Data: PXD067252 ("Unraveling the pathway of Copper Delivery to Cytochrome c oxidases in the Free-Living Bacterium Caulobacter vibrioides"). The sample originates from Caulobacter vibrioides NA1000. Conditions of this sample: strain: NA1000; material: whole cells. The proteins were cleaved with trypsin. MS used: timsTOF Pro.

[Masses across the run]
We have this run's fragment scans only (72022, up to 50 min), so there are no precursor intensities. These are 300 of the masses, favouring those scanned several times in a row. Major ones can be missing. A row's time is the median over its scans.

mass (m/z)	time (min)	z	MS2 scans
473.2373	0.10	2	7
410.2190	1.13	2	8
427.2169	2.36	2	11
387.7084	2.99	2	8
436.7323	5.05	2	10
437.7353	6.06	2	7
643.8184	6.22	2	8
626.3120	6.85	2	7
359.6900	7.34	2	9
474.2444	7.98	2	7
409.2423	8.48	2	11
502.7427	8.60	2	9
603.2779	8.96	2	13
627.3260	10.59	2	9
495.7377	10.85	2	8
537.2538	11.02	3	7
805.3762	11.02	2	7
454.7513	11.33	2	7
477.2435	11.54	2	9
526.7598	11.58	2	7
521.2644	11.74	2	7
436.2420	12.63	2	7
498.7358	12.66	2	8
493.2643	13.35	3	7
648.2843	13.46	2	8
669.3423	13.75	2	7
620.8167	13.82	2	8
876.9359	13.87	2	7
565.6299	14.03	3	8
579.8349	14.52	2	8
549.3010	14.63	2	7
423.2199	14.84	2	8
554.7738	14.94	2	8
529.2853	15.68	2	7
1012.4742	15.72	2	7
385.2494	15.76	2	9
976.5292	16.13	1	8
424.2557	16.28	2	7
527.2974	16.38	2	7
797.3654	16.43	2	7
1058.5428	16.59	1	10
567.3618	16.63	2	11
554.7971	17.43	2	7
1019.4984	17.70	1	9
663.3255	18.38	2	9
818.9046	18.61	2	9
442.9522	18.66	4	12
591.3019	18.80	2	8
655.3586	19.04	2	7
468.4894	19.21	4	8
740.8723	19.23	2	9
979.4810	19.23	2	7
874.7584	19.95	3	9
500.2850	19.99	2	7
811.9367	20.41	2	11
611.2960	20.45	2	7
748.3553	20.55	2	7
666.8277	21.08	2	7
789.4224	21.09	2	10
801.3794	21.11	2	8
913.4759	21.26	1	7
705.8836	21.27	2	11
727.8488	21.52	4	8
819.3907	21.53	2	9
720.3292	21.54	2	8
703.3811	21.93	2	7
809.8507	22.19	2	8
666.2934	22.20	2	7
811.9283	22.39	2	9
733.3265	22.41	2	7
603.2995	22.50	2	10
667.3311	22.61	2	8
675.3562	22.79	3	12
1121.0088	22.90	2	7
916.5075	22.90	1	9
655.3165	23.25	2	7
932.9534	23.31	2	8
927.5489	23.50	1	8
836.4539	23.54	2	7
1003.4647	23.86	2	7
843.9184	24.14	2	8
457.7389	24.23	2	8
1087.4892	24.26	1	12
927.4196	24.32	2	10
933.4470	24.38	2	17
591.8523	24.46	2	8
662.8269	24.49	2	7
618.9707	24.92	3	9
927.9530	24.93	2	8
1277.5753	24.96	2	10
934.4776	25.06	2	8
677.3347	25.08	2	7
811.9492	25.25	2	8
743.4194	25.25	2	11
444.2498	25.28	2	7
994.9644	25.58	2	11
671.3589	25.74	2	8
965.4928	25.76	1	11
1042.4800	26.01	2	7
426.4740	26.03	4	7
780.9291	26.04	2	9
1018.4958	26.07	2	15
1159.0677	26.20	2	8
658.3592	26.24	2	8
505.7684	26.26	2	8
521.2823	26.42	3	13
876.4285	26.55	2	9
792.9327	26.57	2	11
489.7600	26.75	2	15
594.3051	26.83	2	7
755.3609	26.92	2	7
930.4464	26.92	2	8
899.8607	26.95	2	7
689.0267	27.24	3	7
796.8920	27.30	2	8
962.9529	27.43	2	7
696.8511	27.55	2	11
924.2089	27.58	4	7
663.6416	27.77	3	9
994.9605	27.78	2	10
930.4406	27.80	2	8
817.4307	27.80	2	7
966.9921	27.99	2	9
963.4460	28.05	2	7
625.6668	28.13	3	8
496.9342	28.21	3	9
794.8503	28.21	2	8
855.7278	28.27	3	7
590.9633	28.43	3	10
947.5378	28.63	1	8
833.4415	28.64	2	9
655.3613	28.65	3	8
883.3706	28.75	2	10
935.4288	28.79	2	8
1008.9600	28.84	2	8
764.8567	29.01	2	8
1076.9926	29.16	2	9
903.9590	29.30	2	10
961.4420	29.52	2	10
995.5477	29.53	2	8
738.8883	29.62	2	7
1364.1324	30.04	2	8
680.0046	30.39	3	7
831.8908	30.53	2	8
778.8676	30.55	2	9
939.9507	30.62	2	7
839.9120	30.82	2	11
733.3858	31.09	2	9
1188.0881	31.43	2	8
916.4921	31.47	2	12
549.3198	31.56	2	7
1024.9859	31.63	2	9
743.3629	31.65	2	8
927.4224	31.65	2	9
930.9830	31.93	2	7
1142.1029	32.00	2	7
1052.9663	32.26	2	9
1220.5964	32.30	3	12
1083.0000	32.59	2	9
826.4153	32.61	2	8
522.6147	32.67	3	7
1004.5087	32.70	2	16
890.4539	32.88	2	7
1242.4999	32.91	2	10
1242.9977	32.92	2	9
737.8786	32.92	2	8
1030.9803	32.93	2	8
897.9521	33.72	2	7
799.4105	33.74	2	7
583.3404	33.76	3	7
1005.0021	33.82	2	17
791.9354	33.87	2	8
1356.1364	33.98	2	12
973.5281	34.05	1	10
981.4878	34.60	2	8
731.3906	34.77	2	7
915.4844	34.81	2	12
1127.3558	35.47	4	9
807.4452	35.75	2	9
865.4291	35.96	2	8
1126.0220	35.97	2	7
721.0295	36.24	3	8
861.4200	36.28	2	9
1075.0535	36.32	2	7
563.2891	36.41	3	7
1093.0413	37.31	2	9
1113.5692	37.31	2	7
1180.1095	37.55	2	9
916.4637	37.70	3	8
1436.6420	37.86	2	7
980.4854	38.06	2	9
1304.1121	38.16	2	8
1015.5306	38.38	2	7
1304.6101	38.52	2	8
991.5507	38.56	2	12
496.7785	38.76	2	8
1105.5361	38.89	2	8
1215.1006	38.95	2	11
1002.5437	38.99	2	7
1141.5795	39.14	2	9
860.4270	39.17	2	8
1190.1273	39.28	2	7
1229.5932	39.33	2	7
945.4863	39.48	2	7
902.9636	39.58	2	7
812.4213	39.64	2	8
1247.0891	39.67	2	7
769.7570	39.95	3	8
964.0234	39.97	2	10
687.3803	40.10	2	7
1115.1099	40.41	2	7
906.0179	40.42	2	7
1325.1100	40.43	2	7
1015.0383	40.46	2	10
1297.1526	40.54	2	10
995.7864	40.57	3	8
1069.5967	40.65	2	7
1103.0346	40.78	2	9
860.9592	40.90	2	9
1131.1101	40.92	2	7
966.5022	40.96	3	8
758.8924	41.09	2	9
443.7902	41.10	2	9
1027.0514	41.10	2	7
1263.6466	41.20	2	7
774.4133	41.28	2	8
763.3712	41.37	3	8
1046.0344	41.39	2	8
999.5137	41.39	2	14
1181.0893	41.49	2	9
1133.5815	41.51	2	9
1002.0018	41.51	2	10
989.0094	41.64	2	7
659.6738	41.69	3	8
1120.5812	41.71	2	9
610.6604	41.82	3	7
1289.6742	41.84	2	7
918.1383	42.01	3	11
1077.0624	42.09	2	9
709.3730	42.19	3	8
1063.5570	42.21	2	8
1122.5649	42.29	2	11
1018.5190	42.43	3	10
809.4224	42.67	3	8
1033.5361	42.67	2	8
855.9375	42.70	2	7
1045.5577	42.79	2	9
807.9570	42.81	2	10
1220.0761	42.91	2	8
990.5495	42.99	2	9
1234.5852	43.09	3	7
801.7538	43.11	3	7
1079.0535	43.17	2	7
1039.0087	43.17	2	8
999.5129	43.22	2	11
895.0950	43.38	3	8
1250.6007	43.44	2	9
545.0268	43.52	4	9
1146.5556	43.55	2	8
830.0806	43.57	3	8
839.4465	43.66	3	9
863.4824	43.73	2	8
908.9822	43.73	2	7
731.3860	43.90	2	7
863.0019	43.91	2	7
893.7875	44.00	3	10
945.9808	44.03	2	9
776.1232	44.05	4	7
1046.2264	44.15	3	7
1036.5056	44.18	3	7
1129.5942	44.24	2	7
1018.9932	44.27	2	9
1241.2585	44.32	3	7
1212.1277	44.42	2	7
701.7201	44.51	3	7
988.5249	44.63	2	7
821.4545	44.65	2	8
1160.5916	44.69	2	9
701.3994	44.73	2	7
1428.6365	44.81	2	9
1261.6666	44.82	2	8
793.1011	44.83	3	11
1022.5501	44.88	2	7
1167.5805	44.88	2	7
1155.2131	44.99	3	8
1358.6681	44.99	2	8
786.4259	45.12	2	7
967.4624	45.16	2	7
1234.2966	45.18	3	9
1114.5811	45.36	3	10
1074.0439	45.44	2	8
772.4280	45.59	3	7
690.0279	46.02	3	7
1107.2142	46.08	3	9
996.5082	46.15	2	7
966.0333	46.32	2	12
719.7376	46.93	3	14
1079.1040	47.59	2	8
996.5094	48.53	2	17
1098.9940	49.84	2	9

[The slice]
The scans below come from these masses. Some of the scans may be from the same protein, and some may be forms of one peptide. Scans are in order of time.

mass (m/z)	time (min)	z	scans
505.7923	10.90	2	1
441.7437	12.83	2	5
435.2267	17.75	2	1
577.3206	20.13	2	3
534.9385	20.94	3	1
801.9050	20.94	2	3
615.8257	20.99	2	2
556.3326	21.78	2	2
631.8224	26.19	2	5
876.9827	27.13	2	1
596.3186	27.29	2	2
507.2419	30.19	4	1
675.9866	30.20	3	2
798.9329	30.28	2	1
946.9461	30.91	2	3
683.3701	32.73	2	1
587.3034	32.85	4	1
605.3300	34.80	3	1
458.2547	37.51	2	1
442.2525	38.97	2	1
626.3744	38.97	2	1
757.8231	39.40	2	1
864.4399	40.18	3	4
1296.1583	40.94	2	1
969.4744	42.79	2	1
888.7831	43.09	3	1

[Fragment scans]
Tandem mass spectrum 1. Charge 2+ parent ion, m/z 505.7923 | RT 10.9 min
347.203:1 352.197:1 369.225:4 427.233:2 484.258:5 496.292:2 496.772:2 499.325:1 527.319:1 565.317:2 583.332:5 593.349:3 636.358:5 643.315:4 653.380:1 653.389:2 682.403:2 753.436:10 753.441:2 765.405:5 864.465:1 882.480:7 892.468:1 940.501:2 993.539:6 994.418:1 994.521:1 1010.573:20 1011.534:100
Shortlist:
1) KEAVVHATR, very high
From: Type I secretion protein CdzB, adaptor (cdzB, A0A0H3C5E3)
Fragment ions: 347.203 (y3+ +ATR), 484.258 (y4+ +H), 583.332 (y5+ +V), 682.403 (y6+ +V), 753.436 (y7+ +A), 882.480 (y8+ +E), 527.319 (b5+), 565.317 (y5-H2O+), 864.465 (y8-H2O+), 499.325 (a5+), 1010.573 (parent+)
Probable co-eluting peptide: ASAEAGRPPR/2 at m/z 506.27, with 369.225 (y3+), 643.315 (b7+), 653.380 (y6+), 940.501 (y9+)

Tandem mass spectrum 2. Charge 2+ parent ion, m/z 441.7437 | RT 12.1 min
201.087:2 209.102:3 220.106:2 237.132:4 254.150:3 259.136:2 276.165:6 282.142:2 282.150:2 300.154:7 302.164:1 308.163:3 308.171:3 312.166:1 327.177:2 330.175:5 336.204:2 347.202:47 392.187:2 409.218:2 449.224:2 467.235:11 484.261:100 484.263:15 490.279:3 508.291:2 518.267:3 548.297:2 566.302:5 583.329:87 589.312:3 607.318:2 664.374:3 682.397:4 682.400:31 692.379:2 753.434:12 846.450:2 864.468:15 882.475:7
Compared with scan 1, this peptide measures about 128.10 Da lighter. Recurring here: that scan's y3+, y4+, y5+, y6+ and y7+.
Shortlist:
1) EAVVHATR, very high
From: Type I secretion protein CdzB, adaptor (cdzB, A0A0H3C5E3)
Fragment ions: 276.165 (y2+ +TR), 347.202 (y3+ +A), 484.263 (y4+ +H), 583.329 (y5+ +V), 682.400 (y6+ +V), 753.434 (y7+ +A), 201.087 (b2+ +EA), 300.154 (b3+ +V), 607.318 (b6+ +VHA), 259.136 (y2-NH3+), 330.175 (y3-NH3+), 467.235 (y4-NH3+), 566.302 (y5-NH3+), 282.142 (b3-H2O+), 518.267 (b5-H2O+), 589.312 (b6-H2O+), 882.475 (parent+), 209.102 (internal-HA), 237.132 (internal-VH), 308.171 (internal-VHA), 336.204 (internal-VVH), 409.218 (internal-VHAT)

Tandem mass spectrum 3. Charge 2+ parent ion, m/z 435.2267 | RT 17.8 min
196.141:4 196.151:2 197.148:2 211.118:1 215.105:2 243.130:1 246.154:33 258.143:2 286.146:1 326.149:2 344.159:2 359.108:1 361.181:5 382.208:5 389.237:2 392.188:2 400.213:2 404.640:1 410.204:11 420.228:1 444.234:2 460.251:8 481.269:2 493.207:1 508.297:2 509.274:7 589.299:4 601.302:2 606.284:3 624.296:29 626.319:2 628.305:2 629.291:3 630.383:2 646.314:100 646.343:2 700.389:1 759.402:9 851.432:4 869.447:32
Shortlist: unidentified

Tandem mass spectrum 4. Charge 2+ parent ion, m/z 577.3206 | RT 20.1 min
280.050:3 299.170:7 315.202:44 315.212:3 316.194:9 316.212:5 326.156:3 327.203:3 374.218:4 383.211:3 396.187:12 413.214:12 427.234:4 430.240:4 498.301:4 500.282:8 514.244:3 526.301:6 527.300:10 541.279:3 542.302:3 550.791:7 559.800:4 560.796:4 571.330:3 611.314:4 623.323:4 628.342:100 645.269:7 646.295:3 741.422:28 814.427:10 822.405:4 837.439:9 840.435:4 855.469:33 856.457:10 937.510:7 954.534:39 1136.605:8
Shortlist:
1) AQVNIGAGQPAK, very high
From: Alpha2 macroglobulin domain-containing extracellular protein (CCNA_03686, A0A0H3CDR9)
Fragment ions: 315.202 (y3+ +PAK), 500.282 (y5+ +GQ), 628.342 (y7+ +GA), 741.422 (y8+ +I), 855.469 (y9+ +N), 954.534 (y10+ +V), 299.170 (b3+ +AQV), 413.214 (b4+ +N), 526.301 (b5+ +I), 611.314 (y7-NH3+), 937.510 (y10-NH3+), 396.187 (b4-NH3+), 822.405 (b9-NH3+), 498.301 (a5+), 327.203 (internal-VNI)

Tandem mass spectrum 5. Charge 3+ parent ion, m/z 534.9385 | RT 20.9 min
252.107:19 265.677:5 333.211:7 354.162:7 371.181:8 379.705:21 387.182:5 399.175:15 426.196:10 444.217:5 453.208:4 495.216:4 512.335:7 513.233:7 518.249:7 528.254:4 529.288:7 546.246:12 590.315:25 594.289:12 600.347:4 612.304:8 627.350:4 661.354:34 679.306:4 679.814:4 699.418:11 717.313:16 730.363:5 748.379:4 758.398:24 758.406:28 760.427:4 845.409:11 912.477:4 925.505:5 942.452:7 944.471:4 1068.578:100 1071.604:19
Shortlist:
1) GGHFFGGGKPAGAESVK, very high
From: Alpha2 macroglobulin domain-containing extracellular protein (CCNA_03686, A0A0H3CDR9)
Fragment ions: 333.211 (y3+ +SVK), 590.315 (y6+ +GAE), 661.354 (y7+ +A), 758.406 (y8+ +P), 379.705 (y8++), 529.288 (y12++), 252.107 (b3+ +GGH), 399.175 (b4+ +F), 546.246 (b5+ +F), 717.313 (b8+ +GGG), 845.409 (b9+ +K), 942.452 (b10+ +P), 679.306 (b15++), 925.505 (y10-H2O+), 371.181 (a4+), 518.249 (a5+), 426.196 (internal-PAGAE), 513.233 (internal-PAGAES), 679.814 (b15++ 13C)

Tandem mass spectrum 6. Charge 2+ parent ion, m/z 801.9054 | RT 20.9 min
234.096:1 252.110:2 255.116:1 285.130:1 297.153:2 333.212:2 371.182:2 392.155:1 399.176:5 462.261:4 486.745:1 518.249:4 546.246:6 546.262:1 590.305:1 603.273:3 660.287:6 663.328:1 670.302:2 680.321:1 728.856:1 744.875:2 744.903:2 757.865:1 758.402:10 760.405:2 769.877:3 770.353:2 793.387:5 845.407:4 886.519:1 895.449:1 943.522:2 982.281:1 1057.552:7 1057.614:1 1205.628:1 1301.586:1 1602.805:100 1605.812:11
Same neutral mass as scan 5, in a different charge state and at about the same time. Recurring here: that scan's b3+, b4+, b5+, b9+, y3+, y6+ and y8+.
Shortlist:
1) GGHFFGGGKPAGAESVK, very high
From: Alpha2 macroglobulin domain-containing extracellular protein (CCNA_03686, A0A0H3CDR9)
Fragment ions: 333.212 (y3+ +SVK), 462.261 (y4+ +E), 590.305 (y6+ +GA), 758.402 (y8+ +PA), 943.522 (y10+ +GK), 1057.552 (y12+ +GG), 744.875 (y15++ +HFF), 252.110 (b3+ +GGH), 399.176 (b4+ +F), 546.246 (b5+ +F), 603.273 (b6+ +G), 660.287 (b7+ +G), 845.407 (b9+ +GK), 728.856 (b16++), 234.096 (b3-H2O+), 670.302 (b15-H2O++), 371.182 (a4+), 518.249 (a5+), 793.387 (parent-NH3++), 1602.805 (parent+), 297.153 (internal-PAGA)

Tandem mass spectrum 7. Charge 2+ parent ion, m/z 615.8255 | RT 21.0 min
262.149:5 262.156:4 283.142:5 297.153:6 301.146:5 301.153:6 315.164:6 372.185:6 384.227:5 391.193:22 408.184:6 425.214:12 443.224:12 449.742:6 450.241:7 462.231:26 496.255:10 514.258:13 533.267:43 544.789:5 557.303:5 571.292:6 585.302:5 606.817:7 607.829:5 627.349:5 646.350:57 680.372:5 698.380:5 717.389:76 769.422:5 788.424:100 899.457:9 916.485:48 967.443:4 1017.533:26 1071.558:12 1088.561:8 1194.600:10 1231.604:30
Shortlist:
1) AAATQAALAAESR, very high
From: Type I secretion protein CdzB, adaptor (cdzB, A0A0H3C5E3)
Fragment ions: 262.149 (y2+ +SR), 391.193 (y3+ +E), 462.231 (y4+ +A), 533.267 (y5+ +A), 646.350 (y6+ +L), 717.389 (y7+ +A), 788.424 (y8+ +A), 916.485 (y9+ +Q), 1017.533 (y10+ +T), 1088.561 (y11+ +A), 544.789 (y11++), 315.164 (b4+), 443.224 (b5+ +Q), 514.258 (b6+ +A), 585.302 (b7+ +A), 698.380 (b8+ +L), 769.422 (b9+ +A), 899.457 (y9-NH3+), 449.742 (y9-H2O++), 571.292 (y12-H2O++), 297.153 (b4-H2O+), 425.214 (b5-H2O+), 496.255 (b6-H2O+), 680.372 (b8-H2O+), 557.303 (a7+), 606.817 (parent-H2O++), 283.142 (internal-ATQ-H2O), 301.153 (internal-ATQ), 372.185 (internal-AATQ), 384.227 (internal-QAAL)

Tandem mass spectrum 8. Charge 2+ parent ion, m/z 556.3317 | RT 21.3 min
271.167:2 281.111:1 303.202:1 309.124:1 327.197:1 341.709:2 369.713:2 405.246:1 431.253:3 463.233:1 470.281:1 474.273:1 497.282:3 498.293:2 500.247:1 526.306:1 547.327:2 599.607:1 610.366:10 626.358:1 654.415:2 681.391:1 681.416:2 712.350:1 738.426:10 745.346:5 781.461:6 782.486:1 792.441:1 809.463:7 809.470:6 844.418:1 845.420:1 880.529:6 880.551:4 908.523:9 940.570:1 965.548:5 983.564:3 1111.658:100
Shortlist:
1) RTPAALAGAVGK, very high
From: Alpha2 macroglobulin domain-containing extracellular protein (CCNA_03686, A0A0H3CDR9)
Fragment ions: 303.202 (y3+ +VGK), 497.282 (b5+), 610.366 (b6+ +L), 738.426 (b8+ +AG), 369.713 (b8++), 809.463 (b9+ +A), 908.523 (b10+ +V), 965.548 (b11+ +G), 792.441 (b9-NH3+), 474.273 (b11-H2O++), 547.327 (parent-H2O++), 1111.658 (parent+)

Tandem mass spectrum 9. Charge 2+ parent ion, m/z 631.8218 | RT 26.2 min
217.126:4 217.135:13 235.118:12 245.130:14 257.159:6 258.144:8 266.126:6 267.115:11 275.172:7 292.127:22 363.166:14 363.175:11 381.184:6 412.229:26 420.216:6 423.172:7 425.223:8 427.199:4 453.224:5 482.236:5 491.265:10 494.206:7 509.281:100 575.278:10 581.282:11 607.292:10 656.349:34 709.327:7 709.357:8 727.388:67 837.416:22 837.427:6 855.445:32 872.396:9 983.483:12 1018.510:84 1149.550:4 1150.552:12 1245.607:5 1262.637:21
Shortlist:
1) LMYQAFPHQK, very high
From: Type I secretion protein CdzB, adaptor (cdzB, A0A0H3C5E3)
Fragment ions: 275.172 (y2+ +QK), 412.229 (y3+ +H), 509.281 (y4+ +P), 656.349 (y5+ +F), 727.388 (y6+ +A), 855.445 (y7+ +Q), 1018.510 (y8+ +Y), 1149.550 (y9+ +M), 575.278 (y9++), 245.130 (b2+ +LM), 607.292 (b5+ +YQA), 257.159 (y2-H2O+), 258.144 (y2-NH3+), 217.135 (a2+), 1262.637 (parent+), 235.118 (internal-PH), 266.126 (internal-HQ), 292.127 (internal-YQ), 363.166 (internal-YQA), 363.175 (internal-PHQ), 423.172 (internal-MYQ), 453.224 (internal-AFPH), 494.206 (internal-MYQA)

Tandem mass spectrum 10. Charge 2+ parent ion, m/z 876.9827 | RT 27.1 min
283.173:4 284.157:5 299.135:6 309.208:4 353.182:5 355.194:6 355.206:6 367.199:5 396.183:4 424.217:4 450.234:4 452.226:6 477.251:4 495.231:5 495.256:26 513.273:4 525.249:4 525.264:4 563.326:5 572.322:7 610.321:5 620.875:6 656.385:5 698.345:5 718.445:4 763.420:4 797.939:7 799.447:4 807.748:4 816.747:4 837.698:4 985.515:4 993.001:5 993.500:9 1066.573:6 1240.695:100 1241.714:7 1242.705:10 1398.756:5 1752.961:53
Shortlist:
1) GTPVSAPPATASGLSVGKR, high
From: Alpha2 macroglobulin domain-containing extracellular protein (CCNA_03686, A0A0H3CDR9)
Fragment ions: 572.322 (y12++), 1240.695 (y13+ +P), 656.385 (y14++ +A), 1398.756 (y15+ +S), 797.939 (y17++ +PV), 355.194 (b4+), 513.273 (b6+ +SA), 610.321 (b7+ +P), 563.326 (y12-H2O++), 424.217 (b5-H2O+), 495.256 (b6-H2O+), 284.157 (internal-PVS), 353.182 (internal-SAPP), 525.264 (internal-PPATAS)

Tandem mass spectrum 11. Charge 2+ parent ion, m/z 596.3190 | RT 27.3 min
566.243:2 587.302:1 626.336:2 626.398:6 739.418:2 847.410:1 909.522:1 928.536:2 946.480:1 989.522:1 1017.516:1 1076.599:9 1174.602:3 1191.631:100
Shortlist:
1) DMYRPAIVAR, very high
From: Alpha2 macroglobulin domain-containing extracellular protein (CCNA_03686, A0A0H3CDR9)
Fragment ions: 626.398 (y6+), 1076.599 (y9+ +MYR), 566.243 (b4+), 847.410 (b7+ +PAI), 946.480 (b8+ +V), 1017.516 (b9+ +A), 928.536 (y8-NH3+), 989.522 (a9+), 1191.631 (parent+)

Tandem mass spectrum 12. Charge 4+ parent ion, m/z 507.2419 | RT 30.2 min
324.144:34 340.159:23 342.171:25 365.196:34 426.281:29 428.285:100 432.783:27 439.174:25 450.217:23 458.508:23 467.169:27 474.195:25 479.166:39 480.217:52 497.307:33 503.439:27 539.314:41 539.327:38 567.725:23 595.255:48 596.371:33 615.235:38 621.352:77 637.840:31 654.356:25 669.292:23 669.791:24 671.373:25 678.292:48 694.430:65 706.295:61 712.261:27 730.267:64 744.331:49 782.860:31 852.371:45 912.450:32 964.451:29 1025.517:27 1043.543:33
Shortlist:
1) WWHDVQMKDEDQPIAK, high
From: Alpha2 macroglobulin domain-containing extracellular protein (CCNA_03686, A0A0H3CDR9)
Fragment ions: 428.285 (y4+), 671.373 (y6+ +DQ), 1043.543 (y9+ +KDE), 852.371 (b6+), 678.292 (b10++), 539.314 (y5-NH3+), 654.356 (y6-NH3+), 1025.517 (y9-H2O+), 669.292 (b10-H2O++), 669.791 (b10-NH3++), 480.217 (internal-HDVQ)

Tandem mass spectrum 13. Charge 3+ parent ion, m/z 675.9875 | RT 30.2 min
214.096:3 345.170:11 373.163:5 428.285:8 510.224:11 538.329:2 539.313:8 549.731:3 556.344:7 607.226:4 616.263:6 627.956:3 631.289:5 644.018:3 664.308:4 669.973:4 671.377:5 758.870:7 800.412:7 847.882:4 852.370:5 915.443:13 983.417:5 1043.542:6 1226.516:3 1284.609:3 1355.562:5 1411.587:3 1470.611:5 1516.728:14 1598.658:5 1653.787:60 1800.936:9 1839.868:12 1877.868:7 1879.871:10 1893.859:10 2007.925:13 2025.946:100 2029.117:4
Same neutral mass as scan 12, at another charge and at about the same time. Shared peaks include scan 12's b6+, y4+, y6+ and y9+.
Shortlist:
1) WWHDVQMKDEDQPIAK, very high
From: Alpha2 macroglobulin domain-containing extracellular protein (CCNA_03686, A0A0H3CDR9)
Fragment ions: 428.285 (y4+), 556.344 (y5+ +Q), 671.377 (y6+ +D), 800.412 (y7+ +E), 915.443 (y8+ +D), 1043.542 (y9+ +K), 1516.728 (y13+), 758.870 (y13++), 1653.787 (y14+ +H), 1839.868 (y15+ +W), 373.163 (b2+ +WW), 510.224 (b3+ +H), 852.370 (b6+ +DVQ), 983.417 (b7+ +M), 1355.562 (b10+ +KDE), 1470.611 (b11+ +D), 1598.658 (b12+ +Q), 1879.871 (b15+ +PIA), 539.313 (y5-NH3+), 1284.609 (y11-H2O+), 345.170 (a2+), 669.973 (parent-H2O+++), 2025.946 (parent+)

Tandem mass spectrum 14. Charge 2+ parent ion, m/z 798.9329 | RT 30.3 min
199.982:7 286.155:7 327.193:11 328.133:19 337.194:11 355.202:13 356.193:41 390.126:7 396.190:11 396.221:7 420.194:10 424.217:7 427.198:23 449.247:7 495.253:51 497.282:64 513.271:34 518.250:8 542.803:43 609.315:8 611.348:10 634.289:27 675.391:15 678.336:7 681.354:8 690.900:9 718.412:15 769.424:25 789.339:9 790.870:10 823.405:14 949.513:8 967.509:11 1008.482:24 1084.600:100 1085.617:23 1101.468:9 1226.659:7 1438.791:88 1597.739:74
Against scan 10, this peptide measures about 156.10 Da lighter. The peaks in common include scan 10's b4+ and b6+. Moved by the same mass: that scan's y13+ to 1084.600 (y12+ here).
Shortlist:
1) GTPVSAPPATASGLSVGK, low
From: Alpha2 macroglobulin domain-containing extracellular protein (CCNA_03686, A0A0H3CDR9), if the peptide is right
Fragment ions: 718.412 (y8+), 1084.600 (y12+), 542.803 (y12++), 1438.791 (y16+), 355.202 (b4+), 513.271 (b6+ +SA), 424.217 (b5-H2O+), 495.253 (b6-H2O+)

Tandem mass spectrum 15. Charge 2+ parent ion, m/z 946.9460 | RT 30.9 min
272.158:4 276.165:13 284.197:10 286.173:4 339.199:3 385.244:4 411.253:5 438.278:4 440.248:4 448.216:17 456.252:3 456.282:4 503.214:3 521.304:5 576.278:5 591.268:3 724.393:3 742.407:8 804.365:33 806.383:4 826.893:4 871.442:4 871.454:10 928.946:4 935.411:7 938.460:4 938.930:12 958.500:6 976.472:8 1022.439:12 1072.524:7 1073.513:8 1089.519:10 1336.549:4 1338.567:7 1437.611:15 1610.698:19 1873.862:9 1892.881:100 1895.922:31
Shortlist:
1) LAVTATGQESMPMGAGDTR, very high
From: Alpha2 macroglobulin domain-containing extracellular protein (CCNA_03686, A0A0H3CDR9)
Fragment ions: 276.165 (y2+ +TR), 448.216 (y4+ +GD), 576.278 (y6+ +GA), 804.365 (y8+ +PM), 935.411 (y9+ +M), 1022.439 (y10+ +S), 1336.549 (y13+ +GQE), 1437.611 (y14+ +T), 284.197 (b3+ +LAV), 385.244 (b4+ +T), 456.282 (b5+ +A), 742.407 (b8+ +TGQ), 871.454 (b9+ +E), 1089.519 (b11+ +SM), 503.214 (y10-NH3++), 438.278 (b5-H2O+), 724.393 (b8-H2O+), 1892.881 (parent+), 272.158 (internal-AVT)

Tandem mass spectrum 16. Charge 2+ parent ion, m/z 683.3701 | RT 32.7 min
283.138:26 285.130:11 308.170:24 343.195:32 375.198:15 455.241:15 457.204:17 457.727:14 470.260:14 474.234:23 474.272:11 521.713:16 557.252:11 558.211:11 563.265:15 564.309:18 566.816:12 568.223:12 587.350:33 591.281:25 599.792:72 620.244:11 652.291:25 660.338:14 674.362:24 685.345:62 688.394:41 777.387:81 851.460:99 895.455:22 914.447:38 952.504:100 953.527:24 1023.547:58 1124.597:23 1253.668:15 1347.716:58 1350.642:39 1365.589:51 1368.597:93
Shortlist:
1) IGATATYTLVAER, very high
From: Alpha2 macroglobulin domain-containing extracellular protein (CCNA_03686, A0A0H3CDR9)
Fragment ions: 375.198 (y3+ +AER), 474.272 (y4+ +V), 587.350 (y5+ +L), 688.394 (y6+ +T), 851.460 (y7+ +Y), 952.504 (y8+ +T), 1023.547 (y9+ +A), 1124.597 (y10+ +T), 343.195 (b4+), 660.338 (b7-H2O+), 674.362 (parent-H2O++)

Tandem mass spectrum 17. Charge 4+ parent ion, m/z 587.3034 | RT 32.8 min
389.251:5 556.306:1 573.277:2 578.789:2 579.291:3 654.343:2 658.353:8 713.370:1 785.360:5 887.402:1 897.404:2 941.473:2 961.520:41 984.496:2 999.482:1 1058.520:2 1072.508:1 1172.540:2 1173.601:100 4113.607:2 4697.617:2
Shortlist: none found

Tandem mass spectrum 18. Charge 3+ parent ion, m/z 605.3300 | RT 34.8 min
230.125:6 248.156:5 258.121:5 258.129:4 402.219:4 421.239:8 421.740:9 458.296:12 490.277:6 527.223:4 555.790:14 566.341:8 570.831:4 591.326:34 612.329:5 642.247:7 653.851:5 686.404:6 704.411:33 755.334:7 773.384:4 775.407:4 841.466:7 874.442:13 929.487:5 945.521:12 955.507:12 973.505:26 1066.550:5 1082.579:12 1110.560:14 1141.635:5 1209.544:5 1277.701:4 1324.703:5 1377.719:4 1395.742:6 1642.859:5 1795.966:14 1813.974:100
Shortlist:
1) GIYRPGETVHLTAMIR, very high
From: Alpha2 macroglobulin domain-containing extracellular protein (CCNA_03686, A0A0H3CDR9)
Fragment ions: 591.326 (y5+), 704.411 (y6+ +L), 841.466 (y7+ +H), 421.239 (y7++), 490.277 (b4+), 773.384 (b7+ +PGE), 874.442 (b8+ +T), 973.505 (b9+ +V), 1110.560 (b10+ +H), 555.790 (b10++), 612.329 (b11++ +L), 1324.703 (b12+ +T), 1395.742 (b13+ +A), 402.219 (y3-NH3+), 686.404 (y6-H2O+), 955.507 (b9-H2O+), 653.851 (b12-H2O++), 1377.719 (b13-H2O+), 1082.579 (a10+), 1813.974 (parent+)

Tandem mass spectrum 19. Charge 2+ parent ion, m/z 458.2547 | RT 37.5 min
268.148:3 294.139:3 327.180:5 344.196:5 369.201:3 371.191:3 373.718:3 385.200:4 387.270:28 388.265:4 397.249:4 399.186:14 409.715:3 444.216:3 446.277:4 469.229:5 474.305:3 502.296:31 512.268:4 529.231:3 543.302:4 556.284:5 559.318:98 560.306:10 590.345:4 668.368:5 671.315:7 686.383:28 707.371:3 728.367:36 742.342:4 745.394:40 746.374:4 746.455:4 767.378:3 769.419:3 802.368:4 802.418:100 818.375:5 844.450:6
Shortlist:
1) LGWGDIVR, very high
From: Alpha2 macroglobulin domain-containing extracellular protein (CCNA_03686, A0A0H3CDR9)
Fragment ions: 387.270 (y3+ +IVR), 502.296 (y4+ +D), 559.318 (y5+ +G), 745.394 (y6+ +W), 802.418 (y7+ +G), 728.367 (y6-NH3+)

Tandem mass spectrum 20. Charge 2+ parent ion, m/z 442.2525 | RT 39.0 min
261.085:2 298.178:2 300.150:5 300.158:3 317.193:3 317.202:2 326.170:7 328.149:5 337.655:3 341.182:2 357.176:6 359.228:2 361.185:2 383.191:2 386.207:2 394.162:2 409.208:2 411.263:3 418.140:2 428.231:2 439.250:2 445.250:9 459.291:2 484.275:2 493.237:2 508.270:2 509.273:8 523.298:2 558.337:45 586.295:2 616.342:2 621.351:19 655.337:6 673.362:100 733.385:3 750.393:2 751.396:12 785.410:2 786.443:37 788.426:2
Shortlist:
1) PIDLQAAR, very high
From: Type I secretion protein CdzB, adaptor (cdzB, A0A0H3C5E3)
Fragment ions: 317.193 (y3+ +AAR), 445.250 (y4+ +Q), 558.337 (y5+ +L), 673.362 (y6+ +D), 786.443 (y7+ +I), 326.170 (b3+ +PID), 439.250 (b4+ +L), 298.178 (a3+), 357.176 (internal-DLQ)

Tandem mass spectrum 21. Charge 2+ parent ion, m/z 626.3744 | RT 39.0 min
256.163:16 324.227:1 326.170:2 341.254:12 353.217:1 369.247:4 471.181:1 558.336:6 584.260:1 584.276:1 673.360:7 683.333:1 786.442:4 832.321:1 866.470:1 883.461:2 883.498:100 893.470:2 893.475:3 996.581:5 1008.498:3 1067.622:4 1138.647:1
Relative to scan 20, the neutral mass is about 368.24 Da heavier. The peaks in common include scan 20's y5+, y6+ and y7+.
Shortlist:
1) LAAIPIDLQAAR, very high
From: Type I secretion protein CdzB, adaptor (cdzB, A0A0H3C5E3)
Fragment ions: 558.336 (y5+), 673.360 (y6+ +D), 786.442 (y7+ +I), 883.498 (y8+ +P), 996.581 (y9+ +I), 1067.622 (y10+ +A), 1138.647 (y11+ +A), 256.163 (b3+ +LAA), 369.247 (b4+ +I), 866.470 (y8-NH3+), 341.254 (a4+), 324.227 (internal-IPI), 326.170 (internal-PID), 353.217 (internal-AAIP)

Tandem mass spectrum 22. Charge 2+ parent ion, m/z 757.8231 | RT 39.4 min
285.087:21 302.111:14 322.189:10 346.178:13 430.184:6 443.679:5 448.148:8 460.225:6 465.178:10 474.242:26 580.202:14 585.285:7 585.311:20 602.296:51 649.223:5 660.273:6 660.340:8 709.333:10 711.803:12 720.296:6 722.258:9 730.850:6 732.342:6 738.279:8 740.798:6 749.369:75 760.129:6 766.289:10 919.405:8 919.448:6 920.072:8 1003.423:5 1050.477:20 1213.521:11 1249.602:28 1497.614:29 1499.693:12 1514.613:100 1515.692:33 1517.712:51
Shortlist:
1) WDYDWFQQNGR, very high
From: Alpha2 macroglobulin domain-containing extracellular protein (CCNA_03686, A0A0H3CDR9)
Fragment ions: 346.178 (y3+ +NGR), 474.242 (y4+ +Q), 602.296 (y5+ +Q), 749.369 (y6+ +F), 1050.477 (y8+ +DW), 1213.521 (y9+ +Y), 302.111 (b2+ +WD), 465.178 (b3+ +Y), 580.202 (b4+ +D), 766.289 (b5+ +W), 585.285 (y5-NH3+), 732.342 (y6-NH3+)

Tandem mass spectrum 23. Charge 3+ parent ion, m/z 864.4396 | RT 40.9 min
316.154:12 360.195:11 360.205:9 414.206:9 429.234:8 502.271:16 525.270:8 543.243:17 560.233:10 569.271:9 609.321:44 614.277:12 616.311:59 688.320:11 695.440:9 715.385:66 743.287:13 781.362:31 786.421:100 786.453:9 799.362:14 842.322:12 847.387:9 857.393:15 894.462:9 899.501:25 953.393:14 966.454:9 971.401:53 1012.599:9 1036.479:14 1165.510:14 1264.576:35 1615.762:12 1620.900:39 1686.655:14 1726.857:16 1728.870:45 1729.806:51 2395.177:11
Shortlist:
1) VEQGEAGQGDPPVSLDLIAVNAAGQR, very high
From: Alpha2 macroglobulin domain-containing extracellular protein (CCNA_03686, A0A0H3CDR9)
Fragment ions: 360.195 (y3+ +GQR), 502.271 (y5+ +AA), 616.311 (y6+ +N), 715.385 (y7+ +V), 786.421 (y8+ +A), 899.501 (y9+ +I), 1012.599 (y10+ +L), 1620.900 (y16+), 414.206 (b4+), 543.243 (b5+ +E), 614.277 (b6+ +A), 799.362 (b8+ +GQ), 971.401 (b10+ +GD), 1165.510 (b12+ +PP), 1264.576 (b13+ +V), 781.362 (b8-H2O+), 953.393 (b10-H2O+), 429.234 (internal-SLDL), 609.321 (internal-PPVSLD)

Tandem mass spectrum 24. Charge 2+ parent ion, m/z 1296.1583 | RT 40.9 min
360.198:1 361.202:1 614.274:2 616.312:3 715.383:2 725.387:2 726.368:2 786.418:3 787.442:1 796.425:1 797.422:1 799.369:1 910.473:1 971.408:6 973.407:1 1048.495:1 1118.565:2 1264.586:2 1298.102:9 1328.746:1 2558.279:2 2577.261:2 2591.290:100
The same neutral mass as scan 23, at another charge and at about the same time. The peaks in common include scan 23's b6+, b8+, b10+, b13+, y3+, y6+, y7+ and y8+.
Shortlist:
1) VEQGEAGQGDPPVSLDLIAVNAAGQR, high
From: Alpha2 macroglobulin domain-containing extracellular protein (CCNA_03686, A0A0H3CDR9)
Fragment ions: 360.198 (y3+ +GQR), 616.312 (y6+ +NAA), 715.383 (y7+ +V), 786.418 (y8+ +A), 614.274 (b6+), 799.369 (b8+ +GQ), 971.408 (b10+ +GD), 1264.586 (b13+ +PPV), 2591.290 (parent+)

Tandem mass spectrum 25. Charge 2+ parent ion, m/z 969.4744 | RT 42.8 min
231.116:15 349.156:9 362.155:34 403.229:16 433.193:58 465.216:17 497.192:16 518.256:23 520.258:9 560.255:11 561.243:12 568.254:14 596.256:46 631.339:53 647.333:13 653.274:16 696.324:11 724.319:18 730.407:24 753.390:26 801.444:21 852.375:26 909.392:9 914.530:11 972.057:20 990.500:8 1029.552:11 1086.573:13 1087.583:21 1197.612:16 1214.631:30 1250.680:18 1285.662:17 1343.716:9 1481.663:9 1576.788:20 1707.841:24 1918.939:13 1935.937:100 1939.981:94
Shortlist:
1) MVMAYGAQGDLAVLDLDR, very high
From: Alpha2 macroglobulin domain-containing extracellular protein (CCNA_03686, A0A0H3CDR9)
Fragment ions: 403.229 (y3+ +LDR), 518.256 (y4+ +D), 631.339 (y5+ +L), 730.407 (y6+ +V), 801.444 (y7+ +A), 914.530 (y8+ +L), 1029.552 (y9+ +D), 1086.573 (y10+ +G), 1214.631 (y11+ +Q), 1285.662 (y12+ +A), 753.390 (y14++ +YG), 1576.788 (y15+ +A), 1707.841 (y16+ +M), 231.116 (b2+ +MV), 362.155 (b3+ +M), 433.193 (b4+ +A), 596.256 (b5+ +Y), 653.274 (b6+ +G), 724.319 (b7+ +A), 852.375 (b8+ +Q), 909.392 (b9+ +G), 1197.612 (y11-NH3+), 696.324 (a7+), 465.216 (internal-VMAY)

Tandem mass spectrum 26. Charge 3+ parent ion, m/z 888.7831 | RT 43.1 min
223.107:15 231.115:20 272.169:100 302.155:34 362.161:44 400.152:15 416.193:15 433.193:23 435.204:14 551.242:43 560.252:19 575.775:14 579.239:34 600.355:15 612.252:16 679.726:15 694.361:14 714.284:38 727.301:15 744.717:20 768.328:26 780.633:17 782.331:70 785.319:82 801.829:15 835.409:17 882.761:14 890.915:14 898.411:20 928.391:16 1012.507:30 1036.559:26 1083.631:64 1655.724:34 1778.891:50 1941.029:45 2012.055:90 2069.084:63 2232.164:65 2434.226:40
Compared with scan 25, the neutral mass is about 726.39 Da heavier. The peaks in common include that scan's b2+, b3+ and b4+. Moved by the same mass: that scan's y11+ to 1941.029 (y18+ here), y12+ to 2012.055 (y19+ here), y16+ to 2434.226 (y23+ here).
Shortlist:
1) MVMAYGAQGDLAVLDLDRSPVDLSK, high
From: Alpha2 macroglobulin domain-containing extracellular protein (CCNA_03686, A0A0H3CDR9)
Fragment ions: 1941.029 (y18+), 2012.055 (y19+ +A), 2069.084 (y20+ +G), 2232.164 (y21+ +Y), 2434.226 (y23+ +MA), 231.115 (b2+ +MV), 362.161 (b3+ +M), 433.193 (b4+ +A), 302.155 (internal-VMA)

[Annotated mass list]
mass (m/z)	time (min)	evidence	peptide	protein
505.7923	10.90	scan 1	KEAVVHATR	cdzB
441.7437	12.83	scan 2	EAVVHATR	cdzB
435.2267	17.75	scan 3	unlabelled	-
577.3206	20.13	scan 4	AQVNIGAGQPAK	Alpha2 macroglobulin domain-containing extracellular protein (A0A0H3CDR9)
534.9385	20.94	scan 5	GGHFFGGGKPAGAESVK	Alpha2 macroglobulin domain-containing extracellular protein (A0A0H3CDR9)
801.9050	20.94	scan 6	GGHFFGGGKPAGAESVK	Alpha2 macroglobulin domain-containing extracellular protein (A0A0H3CDR9)
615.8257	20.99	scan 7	AAATQAALAAESR	cdzB
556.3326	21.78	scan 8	RTPAALAGAVGK	Alpha2 macroglobulin domain-containing extracellular protein (A0A0H3CDR9)
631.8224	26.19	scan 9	LMYQAFPHQK	cdzB
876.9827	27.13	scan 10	GTPVSAPPATASGLSVGKR	Alpha2 macroglobulin domain-containing extracellular protein (A0A0H3CDR9)
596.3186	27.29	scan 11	DMYRPAIVAR	Alpha2 macroglobulin domain-containing extracellular protein (A0A0H3CDR9)
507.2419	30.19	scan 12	WWHDVQMKDEDQPIAK	Alpha2 macroglobulin domain-containing extracellular protein (A0A0H3CDR9)
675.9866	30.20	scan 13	WWHDVQMKDEDQPIAK	Alpha2 macroglobulin domain-containing extracellular protein (A0A0H3CDR9)
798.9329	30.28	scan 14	GTPVSAPPATASGLSVGK (uncertain)	Alpha2 macroglobulin domain-containing extracellular protein (A0A0H3CDR9), if the peptide is right
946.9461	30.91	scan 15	LAVTATGQESMPMGAGDTR	Alpha2 macroglobulin domain-containing extracellular protein (A0A0H3CDR9)
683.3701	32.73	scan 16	IGATATYTLVAER	Alpha2 macroglobulin domain-containing extracellular protein (A0A0H3CDR9)
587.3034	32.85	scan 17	unlabelled	-
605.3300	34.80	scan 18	GIYRPGETVHLTAMIR	Alpha2 macroglobulin domain-containing extracellular protein (A0A0H3CDR9)
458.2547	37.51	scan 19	LGWGDIVR	Alpha2 macroglobulin domain-containing extracellular protein (A0A0H3CDR9)
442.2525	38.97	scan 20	PIDLQAAR	cdzB
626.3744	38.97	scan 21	LAAIPIDLQAAR	cdzB
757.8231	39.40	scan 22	WDYDWFQQNGR	Alpha2 macroglobulin domain-containing extracellular protein (A0A0H3CDR9)
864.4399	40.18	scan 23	VEQGEAGQGDPPVSLDLIAVNAAGQR	Alpha2 macroglobulin domain-containing extracellular protein (A0A0H3CDR9)
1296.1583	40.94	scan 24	VEQGEAGQGDPPVSLDLIAVNAAGQR	Alpha2 macroglobulin domain-containing extracellular protein (A0A0H3CDR9)
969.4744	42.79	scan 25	MVMAYGAQGDLAVLDLDR	Alpha2 macroglobulin domain-containing extracellular protein (A0A0H3CDR9)
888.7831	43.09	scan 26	MVMAYGAQGDLAVLDLDRSPVDLSK	Alpha2 macroglobulin domain-containing extracellular protein (A0A0H3CDR9)

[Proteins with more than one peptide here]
- Scans 1, 2, 7, 9, 20 and 21: 6 peptides of Type I secretion protein CdzB, adaptor (cdzB, A0A0H3C5E3). These scans cover residues 7-15, 129-141, 227-238 and 320-329 of its 413 residues.
- Scans 4, 5, 6, 8, 10, 11, 12, 13, 15, 16, 18, 19, 22, 23, 24, 25 and 26: 14 peptides of Alpha2 macroglobulin domain-containing extracellular protein (CCNA_03686, A0A0H3CDR9). These scans cover residues 64-80, 406-430, 459-474, 554-572, 688-737, 752-763, 1159-1166, 1246-1257, 1373-1388, 1531-1549 and 1665-1674 of its 1686 residues. Scan 14 may belong here too.